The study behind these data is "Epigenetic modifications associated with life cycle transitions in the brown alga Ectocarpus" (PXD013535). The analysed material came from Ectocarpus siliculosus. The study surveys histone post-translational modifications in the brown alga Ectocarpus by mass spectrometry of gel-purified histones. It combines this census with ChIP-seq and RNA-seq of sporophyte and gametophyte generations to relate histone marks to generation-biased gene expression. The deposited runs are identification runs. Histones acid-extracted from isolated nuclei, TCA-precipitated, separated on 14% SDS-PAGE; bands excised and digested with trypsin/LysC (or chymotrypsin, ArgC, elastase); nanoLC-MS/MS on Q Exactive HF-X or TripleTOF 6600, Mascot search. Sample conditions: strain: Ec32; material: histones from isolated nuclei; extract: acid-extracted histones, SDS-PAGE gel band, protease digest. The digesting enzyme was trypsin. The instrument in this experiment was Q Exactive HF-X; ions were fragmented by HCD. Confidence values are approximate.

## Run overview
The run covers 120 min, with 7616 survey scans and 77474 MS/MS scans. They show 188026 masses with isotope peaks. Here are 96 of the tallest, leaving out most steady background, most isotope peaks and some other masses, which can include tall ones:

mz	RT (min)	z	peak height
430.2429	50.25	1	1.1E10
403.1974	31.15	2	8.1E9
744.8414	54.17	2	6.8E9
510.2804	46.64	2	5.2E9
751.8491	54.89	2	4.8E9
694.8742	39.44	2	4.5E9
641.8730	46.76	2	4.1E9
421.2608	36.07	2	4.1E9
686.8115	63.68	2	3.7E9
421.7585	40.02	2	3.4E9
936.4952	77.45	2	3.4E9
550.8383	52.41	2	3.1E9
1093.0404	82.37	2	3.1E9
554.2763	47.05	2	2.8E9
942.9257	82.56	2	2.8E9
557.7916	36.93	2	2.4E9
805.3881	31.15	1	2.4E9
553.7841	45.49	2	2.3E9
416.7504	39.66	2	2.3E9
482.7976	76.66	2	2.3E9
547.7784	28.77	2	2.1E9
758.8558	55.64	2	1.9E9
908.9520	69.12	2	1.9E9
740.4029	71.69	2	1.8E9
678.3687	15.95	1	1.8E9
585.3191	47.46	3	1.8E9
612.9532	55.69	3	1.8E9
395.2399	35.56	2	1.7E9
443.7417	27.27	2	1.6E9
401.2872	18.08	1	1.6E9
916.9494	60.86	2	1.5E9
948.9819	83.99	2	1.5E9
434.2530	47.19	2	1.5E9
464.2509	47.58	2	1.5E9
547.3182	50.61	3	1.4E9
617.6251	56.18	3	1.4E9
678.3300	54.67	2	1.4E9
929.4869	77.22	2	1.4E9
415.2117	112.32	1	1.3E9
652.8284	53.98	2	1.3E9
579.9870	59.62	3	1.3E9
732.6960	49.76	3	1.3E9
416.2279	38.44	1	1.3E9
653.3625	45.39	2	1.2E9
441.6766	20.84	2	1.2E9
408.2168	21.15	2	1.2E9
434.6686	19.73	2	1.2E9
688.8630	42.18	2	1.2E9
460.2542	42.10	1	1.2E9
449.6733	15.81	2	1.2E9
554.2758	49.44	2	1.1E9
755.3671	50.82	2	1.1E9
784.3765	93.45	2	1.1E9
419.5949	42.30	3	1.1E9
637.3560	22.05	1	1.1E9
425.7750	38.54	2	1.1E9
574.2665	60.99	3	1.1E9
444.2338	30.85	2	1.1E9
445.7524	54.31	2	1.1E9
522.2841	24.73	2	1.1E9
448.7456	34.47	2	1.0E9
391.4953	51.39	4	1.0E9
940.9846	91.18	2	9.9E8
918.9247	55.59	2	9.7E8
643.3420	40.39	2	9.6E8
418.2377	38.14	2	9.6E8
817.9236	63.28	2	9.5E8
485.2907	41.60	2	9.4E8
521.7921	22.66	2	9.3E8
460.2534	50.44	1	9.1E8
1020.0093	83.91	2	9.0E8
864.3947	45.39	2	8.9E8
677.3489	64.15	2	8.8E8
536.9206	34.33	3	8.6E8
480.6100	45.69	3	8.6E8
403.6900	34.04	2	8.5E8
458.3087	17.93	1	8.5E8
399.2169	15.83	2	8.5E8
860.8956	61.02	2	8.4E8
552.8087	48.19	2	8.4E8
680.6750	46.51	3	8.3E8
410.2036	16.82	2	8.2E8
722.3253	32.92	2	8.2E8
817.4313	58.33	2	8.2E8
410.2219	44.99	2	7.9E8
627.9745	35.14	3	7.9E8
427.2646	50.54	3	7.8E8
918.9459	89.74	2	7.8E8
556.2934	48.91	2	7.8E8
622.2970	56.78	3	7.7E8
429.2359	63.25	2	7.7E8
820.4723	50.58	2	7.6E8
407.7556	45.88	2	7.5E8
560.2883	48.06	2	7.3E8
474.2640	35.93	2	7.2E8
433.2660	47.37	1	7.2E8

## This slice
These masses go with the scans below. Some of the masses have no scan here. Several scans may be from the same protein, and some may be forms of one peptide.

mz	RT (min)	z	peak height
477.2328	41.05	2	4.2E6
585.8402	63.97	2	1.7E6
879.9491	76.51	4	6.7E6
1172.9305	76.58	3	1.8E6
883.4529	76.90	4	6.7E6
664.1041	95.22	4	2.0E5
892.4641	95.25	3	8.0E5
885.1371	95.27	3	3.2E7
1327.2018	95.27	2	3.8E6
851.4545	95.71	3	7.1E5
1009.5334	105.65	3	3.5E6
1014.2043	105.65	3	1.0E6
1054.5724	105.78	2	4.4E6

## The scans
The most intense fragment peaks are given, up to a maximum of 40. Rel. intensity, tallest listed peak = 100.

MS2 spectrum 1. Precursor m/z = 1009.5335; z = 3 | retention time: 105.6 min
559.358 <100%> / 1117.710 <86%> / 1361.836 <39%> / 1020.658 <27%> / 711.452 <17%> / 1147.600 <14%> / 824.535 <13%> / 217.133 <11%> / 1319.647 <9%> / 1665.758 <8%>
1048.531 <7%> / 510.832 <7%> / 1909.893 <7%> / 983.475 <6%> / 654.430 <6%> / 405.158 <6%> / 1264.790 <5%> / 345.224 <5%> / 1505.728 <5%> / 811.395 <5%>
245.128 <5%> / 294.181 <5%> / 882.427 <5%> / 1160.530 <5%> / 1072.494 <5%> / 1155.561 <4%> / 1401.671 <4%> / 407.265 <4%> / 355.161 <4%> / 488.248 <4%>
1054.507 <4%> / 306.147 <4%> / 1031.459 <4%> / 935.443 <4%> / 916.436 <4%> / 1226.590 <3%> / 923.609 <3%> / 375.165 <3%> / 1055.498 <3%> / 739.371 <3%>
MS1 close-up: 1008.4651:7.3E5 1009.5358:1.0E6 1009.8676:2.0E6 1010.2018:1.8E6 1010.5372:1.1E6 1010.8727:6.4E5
Ion assignments:
y3 345.22
y6 654.43
y7 711.45
y8 824.54
y9 923.61
y10 1020.66
y10(2+) 510.83
y11 1117.71
y11(2+) 559.36
y12 1264.79
y13 1361.84
b3 306.15
b9 935.44
b10 1048.53
b11 1147.60
b13 1319.65
b14 1505.73
b15 1665.76
b17 1909.89
b4-18 375.17
b5-18 488.25
internal PF-28 217.13
internal PF 245.13
internal PPV 294.18
internal C[Carbamidomethyl]PF 405.16
internal PPVL 407.27
Candidate peptides:
* SAFSLEDGKLVGDWC[Carbamidomethyl]PFPPVLGPLVLGR [99%]
Source protein: Ferredoxin component (Esi_0059_0038, D8LQ48)

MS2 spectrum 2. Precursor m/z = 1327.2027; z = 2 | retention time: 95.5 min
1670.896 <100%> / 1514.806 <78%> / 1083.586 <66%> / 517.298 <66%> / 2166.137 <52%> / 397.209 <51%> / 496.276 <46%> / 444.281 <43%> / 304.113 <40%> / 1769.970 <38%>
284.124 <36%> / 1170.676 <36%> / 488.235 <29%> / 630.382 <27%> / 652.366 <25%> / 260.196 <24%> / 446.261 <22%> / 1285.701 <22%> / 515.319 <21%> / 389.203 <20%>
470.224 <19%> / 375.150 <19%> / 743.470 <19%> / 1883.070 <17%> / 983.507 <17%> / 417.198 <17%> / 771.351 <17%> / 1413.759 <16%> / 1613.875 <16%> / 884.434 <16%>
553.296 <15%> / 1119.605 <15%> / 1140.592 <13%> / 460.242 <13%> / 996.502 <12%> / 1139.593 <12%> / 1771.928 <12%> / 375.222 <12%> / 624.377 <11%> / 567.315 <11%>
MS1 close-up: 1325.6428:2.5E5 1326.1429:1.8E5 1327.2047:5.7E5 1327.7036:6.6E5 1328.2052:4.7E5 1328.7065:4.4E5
Ion assignments:
y2 260.20
y3 375.22
y4 446.26
y5 517.30
y6 630.38
y7 743.47
y11 1170.68
y12 1285.70
y13 1413.76
y14 1514.81
y15 1613.88
y16 1670.90
y17 1769.97
y21(2+) 1083.59
b3 304.11
b4 417.20
b5 488.24
b8 771.35
b9 884.43
b10 983.51
b12 1139.59
b5-18 470.22
a4 389.20
a5 460.24
internal PGE 284.12
internal DIAP 397.21
internal PGELV 496.28
internal PGELVG 553.30
b12 13C 1140.59
Candidate peptides:
* TSDIAPGELVGVTQDGQELLIAADLK [99%]
Source protein: Ferredoxin component (Esi_0059_0038, D8LQ48)

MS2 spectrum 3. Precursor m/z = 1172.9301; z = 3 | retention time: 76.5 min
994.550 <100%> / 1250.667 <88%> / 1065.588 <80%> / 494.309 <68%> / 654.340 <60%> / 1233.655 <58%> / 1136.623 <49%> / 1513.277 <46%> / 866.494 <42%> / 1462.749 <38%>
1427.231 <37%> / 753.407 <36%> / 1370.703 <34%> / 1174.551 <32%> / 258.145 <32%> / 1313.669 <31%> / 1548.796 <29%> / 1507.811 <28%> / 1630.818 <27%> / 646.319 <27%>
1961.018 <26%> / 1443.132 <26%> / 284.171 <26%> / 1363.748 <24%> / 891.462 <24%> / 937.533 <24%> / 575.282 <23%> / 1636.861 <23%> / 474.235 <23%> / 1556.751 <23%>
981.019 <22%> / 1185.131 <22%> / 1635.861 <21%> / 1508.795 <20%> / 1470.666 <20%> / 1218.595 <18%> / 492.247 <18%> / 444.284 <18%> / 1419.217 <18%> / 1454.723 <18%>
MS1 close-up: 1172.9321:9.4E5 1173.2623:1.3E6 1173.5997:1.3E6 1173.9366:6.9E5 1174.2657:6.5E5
Ion assignments:
y2 284.17
y4 494.31
y5 654.34
y6 753.41
y7 866.49
y8 937.53
y9 994.55
y10 1065.59
y11 1136.62
y12 1250.67
y13 1363.75
y15 1507.81
y16 1635.86
y19 1961.02
y19(2+) 981.02
y23(2+) 1185.13
y24(2+) 1233.66
y25(2+) 1313.67
y27(2+) 1427.23
y28(2+) 1462.75
y29(2+) 1513.28
y30(2+) 1548.80
b3 258.15
b5 492.25
b9 891.46
b15 1556.75
b5-18 474.24
b6-18 575.28
b7-18 646.32
y16 13C 1636.86
Candidate peptides:
* GSIYATANIC[Carbamidomethyl]PHLGTPLDQGSINAAGALVC[Carbamidomethyl]PLHK [99%]
Source protein: Ferredoxin component (Esi_0059_0038, D8LQ48)

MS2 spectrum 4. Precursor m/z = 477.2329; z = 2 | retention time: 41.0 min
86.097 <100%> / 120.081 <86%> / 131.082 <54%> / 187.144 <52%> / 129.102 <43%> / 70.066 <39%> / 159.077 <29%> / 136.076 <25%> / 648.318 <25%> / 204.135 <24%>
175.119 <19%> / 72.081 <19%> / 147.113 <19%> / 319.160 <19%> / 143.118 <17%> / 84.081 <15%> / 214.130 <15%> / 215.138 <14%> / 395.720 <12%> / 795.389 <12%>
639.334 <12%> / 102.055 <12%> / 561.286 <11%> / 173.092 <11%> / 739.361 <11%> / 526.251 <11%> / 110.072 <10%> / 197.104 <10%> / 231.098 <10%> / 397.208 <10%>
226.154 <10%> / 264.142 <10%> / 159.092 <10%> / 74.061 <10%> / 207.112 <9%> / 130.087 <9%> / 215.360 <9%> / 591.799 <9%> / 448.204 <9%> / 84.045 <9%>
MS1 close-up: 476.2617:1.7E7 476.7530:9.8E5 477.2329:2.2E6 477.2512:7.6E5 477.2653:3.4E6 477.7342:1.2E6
Ion assignments:
y1 147.11
y2 204.14
y3 319.16
y4 448.20
y5 561.29
y6 648.32
y7 795.39
b2 159.08
y1-18 129.10
y1-17 130.09
a2 131.08
Imm-E-18 84.05
Imm-K-17 84.08
Imm-L/I 86.10
Imm-E 102.06
Imm-F 120.08
Candidate peptides:
* SAFSLEDGK [99%]
Source protein: Ferredoxin component (Esi_0059_0038, D8LQ48)

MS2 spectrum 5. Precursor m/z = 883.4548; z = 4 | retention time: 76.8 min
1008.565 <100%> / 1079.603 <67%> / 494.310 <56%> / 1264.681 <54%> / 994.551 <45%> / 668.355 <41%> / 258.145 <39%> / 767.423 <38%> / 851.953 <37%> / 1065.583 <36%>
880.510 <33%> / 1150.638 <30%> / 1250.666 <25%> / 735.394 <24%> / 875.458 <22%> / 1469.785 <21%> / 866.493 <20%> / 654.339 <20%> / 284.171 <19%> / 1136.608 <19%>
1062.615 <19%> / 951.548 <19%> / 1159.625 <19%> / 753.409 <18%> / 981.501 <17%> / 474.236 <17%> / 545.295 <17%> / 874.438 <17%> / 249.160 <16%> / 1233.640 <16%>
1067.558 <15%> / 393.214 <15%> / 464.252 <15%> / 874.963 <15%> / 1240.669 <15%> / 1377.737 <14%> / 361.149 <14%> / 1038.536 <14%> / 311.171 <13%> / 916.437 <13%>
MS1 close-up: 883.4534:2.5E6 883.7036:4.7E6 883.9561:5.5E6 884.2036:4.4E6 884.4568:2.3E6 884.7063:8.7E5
Ion assignments:
y2 284.17
y4 494.31
y5 668.36
y6 767.42
y7 880.51
y8 951.55
y9 1008.57
y10 1079.60
y11 1150.64
y12 1264.68
y24(2+) 1240.67
b3 258.15
b5-18 474.24
b9-17 874.44
Candidate peptides:
* GSIYATANIC[Carbamidomethyl]PHLGTPLDQGSINAAGALVC[Propionamide]PLHK [40%]
Source protein: Ferredoxin component (Esi_0059_0038, D8LQ48), if the peptide is right

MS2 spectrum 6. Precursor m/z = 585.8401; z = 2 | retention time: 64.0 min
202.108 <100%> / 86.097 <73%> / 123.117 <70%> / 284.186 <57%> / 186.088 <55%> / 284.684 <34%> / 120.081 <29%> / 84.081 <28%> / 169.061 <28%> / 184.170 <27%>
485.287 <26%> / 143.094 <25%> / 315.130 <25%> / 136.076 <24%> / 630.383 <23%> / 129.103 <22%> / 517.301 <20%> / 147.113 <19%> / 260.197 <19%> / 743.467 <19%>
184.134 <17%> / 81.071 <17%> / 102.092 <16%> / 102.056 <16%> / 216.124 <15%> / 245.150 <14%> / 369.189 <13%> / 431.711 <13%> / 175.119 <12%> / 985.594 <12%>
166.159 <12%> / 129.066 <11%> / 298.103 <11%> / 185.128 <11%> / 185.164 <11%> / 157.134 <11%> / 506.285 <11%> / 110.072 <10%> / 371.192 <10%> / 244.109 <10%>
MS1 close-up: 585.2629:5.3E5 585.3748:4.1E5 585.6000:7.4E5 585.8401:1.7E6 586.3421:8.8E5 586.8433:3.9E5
Compared with scan 2, this peptide measures about 1482.73 Da lighter. Shared peaks include scan 2's y2, y5, y6 and y7.
Ion assignments:
y1 147.11
y2 260.20
y5 517.30
y6 630.38
y7 743.47
y9 985.59
b2 186.09
b3 315.13
y1-18 129.10
b2-17 169.06
b3-17 298.10
internal QEL 371.19
Imm-K-17 84.08
Imm-L/I 86.10
Imm-E 102.06
Candidate peptides:
* GQELLIAADLK [99%]
Source protein: Ferredoxin component (Esi_0059_0038, D8LQ48)

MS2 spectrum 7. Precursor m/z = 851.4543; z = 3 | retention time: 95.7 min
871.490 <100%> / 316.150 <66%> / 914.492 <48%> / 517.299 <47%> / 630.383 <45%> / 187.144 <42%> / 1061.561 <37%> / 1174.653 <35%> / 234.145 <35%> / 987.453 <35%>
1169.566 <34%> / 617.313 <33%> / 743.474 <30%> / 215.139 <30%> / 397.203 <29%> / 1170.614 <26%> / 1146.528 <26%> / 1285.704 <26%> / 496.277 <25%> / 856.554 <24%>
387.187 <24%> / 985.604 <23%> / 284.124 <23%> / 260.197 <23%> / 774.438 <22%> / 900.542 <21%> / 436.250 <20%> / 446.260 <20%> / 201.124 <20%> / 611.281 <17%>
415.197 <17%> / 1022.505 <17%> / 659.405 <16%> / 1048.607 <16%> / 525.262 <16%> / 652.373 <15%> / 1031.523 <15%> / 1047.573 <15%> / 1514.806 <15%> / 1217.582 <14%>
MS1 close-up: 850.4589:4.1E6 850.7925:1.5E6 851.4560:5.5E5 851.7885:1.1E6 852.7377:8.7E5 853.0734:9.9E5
Compared with scan 2, this peptide measures about 101.05 Da lighter. Recurring here: scan 2's y2, y4, y5, y6, y7, y12 and y14. Moved by the same mass: scan 2's b4 to 316.15 (b3 here), b5 to 387.19 (b4 here).
Ion assignments:
y2 260.20
y4 446.26
y5 517.30
y6 630.38
y7 743.47
y8 856.55
y9 985.60
y12 1285.70
y14 1514.81
b3 316.15
b4 387.19
internal PGE 284.12
internal PGELV 496.28
Candidate peptides:
* SDIAPGELVGVTQDGQELLIAADLK [90%]
Source protein: Ferredoxin component (Esi_0059_0038, D8LQ48)

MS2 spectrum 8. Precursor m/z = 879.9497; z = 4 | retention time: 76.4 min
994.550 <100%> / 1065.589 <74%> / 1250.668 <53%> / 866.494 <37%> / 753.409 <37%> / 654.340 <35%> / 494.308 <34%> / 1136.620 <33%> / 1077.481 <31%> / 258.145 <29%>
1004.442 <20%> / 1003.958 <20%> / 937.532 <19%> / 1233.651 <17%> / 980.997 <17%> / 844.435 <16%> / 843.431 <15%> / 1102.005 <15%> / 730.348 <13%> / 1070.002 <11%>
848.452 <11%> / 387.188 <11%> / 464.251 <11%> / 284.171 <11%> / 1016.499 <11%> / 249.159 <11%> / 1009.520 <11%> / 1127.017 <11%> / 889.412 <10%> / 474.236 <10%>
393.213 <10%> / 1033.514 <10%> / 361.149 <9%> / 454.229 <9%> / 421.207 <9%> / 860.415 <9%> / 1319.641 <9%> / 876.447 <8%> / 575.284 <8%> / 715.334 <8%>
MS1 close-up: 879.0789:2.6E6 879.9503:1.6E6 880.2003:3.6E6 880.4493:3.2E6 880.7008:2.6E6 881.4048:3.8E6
Same neutral mass as scan 3, in a different charge state and at about the same time. Recurring here: that scan's y6, y7, y8, y9, y10, y11, y12 and y24(2+).
Ion assignments:
y2 284.17
y4 494.31
y5 654.34
y6 753.41
y7 866.49
y8 937.53
y9 994.55
y10 1065.59
y11 1136.62
y12 1250.67
y24(2+) 1233.65
b3 258.15
b4 421.21
b5-18 474.24
b6-18 575.28
a4 393.21
internal PLDQ 454.23
Candidate peptides:
* GSIYATANIC[Carbamidomethyl]PHLGTPLDQGSINAAGALVC[Carbamidomethyl]PLHK [90%]
Source protein: Ferredoxin component (Esi_0059_0038, D8LQ48)

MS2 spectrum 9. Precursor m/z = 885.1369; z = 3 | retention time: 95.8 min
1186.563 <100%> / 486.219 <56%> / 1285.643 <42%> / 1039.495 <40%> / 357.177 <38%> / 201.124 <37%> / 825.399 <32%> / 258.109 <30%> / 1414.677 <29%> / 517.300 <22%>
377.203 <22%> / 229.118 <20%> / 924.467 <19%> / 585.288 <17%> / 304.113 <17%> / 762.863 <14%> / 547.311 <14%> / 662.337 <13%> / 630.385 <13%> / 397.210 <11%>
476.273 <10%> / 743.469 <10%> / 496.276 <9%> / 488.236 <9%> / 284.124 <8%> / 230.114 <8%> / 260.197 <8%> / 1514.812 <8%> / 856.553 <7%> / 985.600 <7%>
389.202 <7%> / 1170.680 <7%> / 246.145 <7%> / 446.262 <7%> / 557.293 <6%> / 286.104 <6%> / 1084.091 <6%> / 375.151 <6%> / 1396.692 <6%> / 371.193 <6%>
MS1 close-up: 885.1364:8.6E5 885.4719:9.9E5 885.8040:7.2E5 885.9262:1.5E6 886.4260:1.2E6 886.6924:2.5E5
The same neutral mass as scan 2, in a different charge state and at about the same time. The peaks in common include that scan's b5, y2, y4, y5, y6, y7, y11 and y14.
Ion assignments:
y2 260.20
y4 446.26
y5 517.30
y6 630.39
y7 743.47
y8 856.55
y9 985.60
y11 1170.68
y14 1514.81
b3 304.11
b5 488.24
b6 585.29
b3-18 286.10
a6 557.29
Candidate peptides:
* TSDIAPGELVGVTQDGQELLIAADLK [90%]
Source protein: Ferredoxin component (Esi_0059_0038, D8LQ48)

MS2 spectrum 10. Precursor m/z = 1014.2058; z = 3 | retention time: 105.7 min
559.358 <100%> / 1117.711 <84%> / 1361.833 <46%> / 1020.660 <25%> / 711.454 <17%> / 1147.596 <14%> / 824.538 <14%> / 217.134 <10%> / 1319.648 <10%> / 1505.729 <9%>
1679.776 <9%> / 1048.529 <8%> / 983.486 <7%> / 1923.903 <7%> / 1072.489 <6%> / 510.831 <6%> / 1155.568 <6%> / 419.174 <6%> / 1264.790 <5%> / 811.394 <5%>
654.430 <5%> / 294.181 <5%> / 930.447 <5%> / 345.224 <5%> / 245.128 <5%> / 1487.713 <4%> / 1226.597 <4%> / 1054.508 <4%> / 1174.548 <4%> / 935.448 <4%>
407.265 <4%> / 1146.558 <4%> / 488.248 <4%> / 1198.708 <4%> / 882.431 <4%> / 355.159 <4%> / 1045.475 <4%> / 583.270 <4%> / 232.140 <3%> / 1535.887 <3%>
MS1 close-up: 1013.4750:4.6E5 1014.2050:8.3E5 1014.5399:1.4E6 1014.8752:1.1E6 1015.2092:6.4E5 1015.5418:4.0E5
Against scan 1, this peptide measures about 14.02 Da heavier. The peaks in common include scan 1's y7, y8, y10, y10(2+), y11, y11(2+), y12 and y13. Moved by the same mass: scan 1's b15 to 1679.78, b17 to 1923.90.
Ion assignments:
y2 232.14
y3 345.22
y6 654.43
y7 711.45
y8 824.54
y10 1020.66
y10(2+) 510.83
y11 1117.71
y11(2+) 559.36
y12 1264.79
y13 1361.83
y14 1535.89
b9 935.45
b10 1048.53
b11 1147.60
b13 1319.65
b14 1505.73
b15 1679.78
b17 1923.90
b5-18 488.25
b14-18 1487.71
internal PF-28 217.13
internal PF 245.13
internal PPV 294.18
internal PPVL 407.27
internal C[Propionamide]PF 419.17
Candidate peptides:
* SAFSLEDGKLVGDWC[Propionamide]PFPPVLGPLVLGR [90%]
Source protein: Ferredoxin component (Esi_0059_0038, D8LQ48)

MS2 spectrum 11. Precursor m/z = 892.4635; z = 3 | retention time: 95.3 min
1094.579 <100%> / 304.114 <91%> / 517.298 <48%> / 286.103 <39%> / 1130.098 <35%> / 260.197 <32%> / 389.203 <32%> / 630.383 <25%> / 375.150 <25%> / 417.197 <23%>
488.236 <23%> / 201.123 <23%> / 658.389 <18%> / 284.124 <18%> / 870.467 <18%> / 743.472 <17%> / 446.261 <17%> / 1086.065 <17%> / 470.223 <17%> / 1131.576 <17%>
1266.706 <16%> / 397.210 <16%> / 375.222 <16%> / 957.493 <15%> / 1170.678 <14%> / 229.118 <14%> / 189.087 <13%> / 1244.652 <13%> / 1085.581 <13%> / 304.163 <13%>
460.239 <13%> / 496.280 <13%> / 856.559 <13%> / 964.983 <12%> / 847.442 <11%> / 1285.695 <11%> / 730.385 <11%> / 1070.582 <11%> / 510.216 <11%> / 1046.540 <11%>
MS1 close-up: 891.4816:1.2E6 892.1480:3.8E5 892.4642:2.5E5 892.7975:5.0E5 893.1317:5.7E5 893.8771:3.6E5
Ion assignments:
y2 260.20
y3 375.22
y4 446.26
y5 517.30
y6 630.38
y7 743.47
y8 856.56
y11 1170.68
y21(2+) 1094.58
y22(2+) 1130.10
b2 189.09
b3 304.11
b4 417.20
b5 488.24
y21-18(2+) 1085.58
y21-17(2+) 1086.07
b3-18 286.10
b5-18 470.22
a4 389.20
a5 460.24
internal VT 201.12
internal DI 229.12
internal PGE 284.12
internal DIAP 397.21
internal PGELV 496.28
Candidate peptides:
* TSDIAPGELVGVTQDGQELLIAADLK + a sodium ion in place of a proton (+21.982 Da) (site open) [40%]
Source protein: Ferredoxin component (Esi_0059_0038, D8LQ48), if the peptide is right

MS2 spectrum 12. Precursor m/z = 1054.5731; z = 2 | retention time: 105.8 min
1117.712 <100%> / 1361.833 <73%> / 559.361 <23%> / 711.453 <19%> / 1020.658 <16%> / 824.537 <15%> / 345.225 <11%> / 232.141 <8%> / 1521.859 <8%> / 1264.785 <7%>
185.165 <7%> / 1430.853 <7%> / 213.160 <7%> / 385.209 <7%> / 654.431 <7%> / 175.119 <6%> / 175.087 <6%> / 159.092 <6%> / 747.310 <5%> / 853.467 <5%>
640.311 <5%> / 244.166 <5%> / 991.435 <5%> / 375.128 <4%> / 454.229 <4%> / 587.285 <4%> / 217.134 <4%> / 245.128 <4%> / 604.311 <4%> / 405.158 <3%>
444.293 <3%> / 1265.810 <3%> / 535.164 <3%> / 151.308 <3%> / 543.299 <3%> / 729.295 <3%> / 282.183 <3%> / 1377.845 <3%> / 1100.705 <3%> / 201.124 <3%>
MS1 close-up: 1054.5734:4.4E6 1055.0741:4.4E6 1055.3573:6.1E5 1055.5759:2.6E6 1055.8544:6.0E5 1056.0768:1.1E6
Relative to scan 1, the neutral mass is about 918.45 Da lighter. Shared peaks include that scan's y6, y7, y8, y10, y11, y11(2+), y12 and y13. Moved by the same mass: scan 1's b14 to 587.29 (b5 here), b15 to 747.31 (b6 here), b17 to 991.44 (b8 here).
Ion assignments:
y1 175.12
y2 232.14
y3 345.23
y4 444.29
y6 654.43
y7 711.45
y8 824.54
y10 1020.66
y11 1117.71
y11(2+) 559.36
y12 1264.79
y13 1361.83
y14 1521.86
b2 213.16
b4 385.21
b5 587.29
b6 747.31
b8 991.44
a2 185.17
internal PF-28 217.13
internal PF 245.13
internal GDW[Oxidation] 375.13
internal C[Carbamidomethyl]PF 405.16
internal GDW[Oxidation]C[Carbamidomethyl] 535.16
Imm-W 159.09
Candidate peptides:
* LVGDW[Oxidation]C[Carbamidomethyl]PFPPVLGPLVLGR [75%]
Source protein: Ferredoxin component (Esi_0059_0038, D8LQ48), if the peptide is right

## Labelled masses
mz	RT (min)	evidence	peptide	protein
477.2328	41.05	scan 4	SAFSLEDGK	Ferredoxin component (D8LQ48)
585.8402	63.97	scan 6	GQELLIAADLK	Ferredoxin component (D8LQ48)
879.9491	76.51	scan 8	GSIYATANIC[Carbamidomethyl]PHLGTPLDQGSINAAGALVC[Carbamidomethyl]PLHK	Ferredoxin component (D8LQ48)
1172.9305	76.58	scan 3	GSIYATANIC[Carbamidomethyl]PHLGTPLDQGSINAAGALVC[Carbamidomethyl]PLHK	Ferredoxin component (D8LQ48)
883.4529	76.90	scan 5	GSIYATANIC[Carbamidomethyl]PHLGTPLDQGSINAAGALVC[Propionamide]PLHK (only a guess)	Ferredoxin component (D8LQ48), if the peptide is right
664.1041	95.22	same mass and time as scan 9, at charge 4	TSDIAPGELVGVTQDGQELLIAADLK	Ferredoxin component (D8LQ48)
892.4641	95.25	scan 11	TSDIAPGELVGVTQDGQELLIAADLK + a sodium ion in place of a proton (+21.982 Da) (site open) (only a guess)	Ferredoxin component (D8LQ48), if the peptide is right
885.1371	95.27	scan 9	TSDIAPGELVGVTQDGQELLIAADLK	Ferredoxin component (D8LQ48)
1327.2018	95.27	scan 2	TSDIAPGELVGVTQDGQELLIAADLK	Ferredoxin component (D8LQ48)
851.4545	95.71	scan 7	SDIAPGELVGVTQDGQELLIAADLK	Ferredoxin component (D8LQ48)
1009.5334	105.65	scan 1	SAFSLEDGKLVGDWC[Carbamidomethyl]PFPPVLGPLVLGR	Ferredoxin component (D8LQ48)
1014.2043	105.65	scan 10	SAFSLEDGKLVGDWC[Propionamide]PFPPVLGPLVLGR	Ferredoxin component (D8LQ48)
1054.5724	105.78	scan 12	LVGDW[Oxidation]C[Carbamidomethyl]PFPPVLGPLVLGR (uncertain)	Ferredoxin component (D8LQ48), if the peptide is right

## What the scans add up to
- Scans 1, 2, 3, 4, 6, 7, 8, 9 and 10: 6 peptides of Ferredoxin component (Esi_0059_0038, D8LQ48). These scans cover residues 56-143 of its 194 residues. Scans 5, 11 and 12 may belong here too.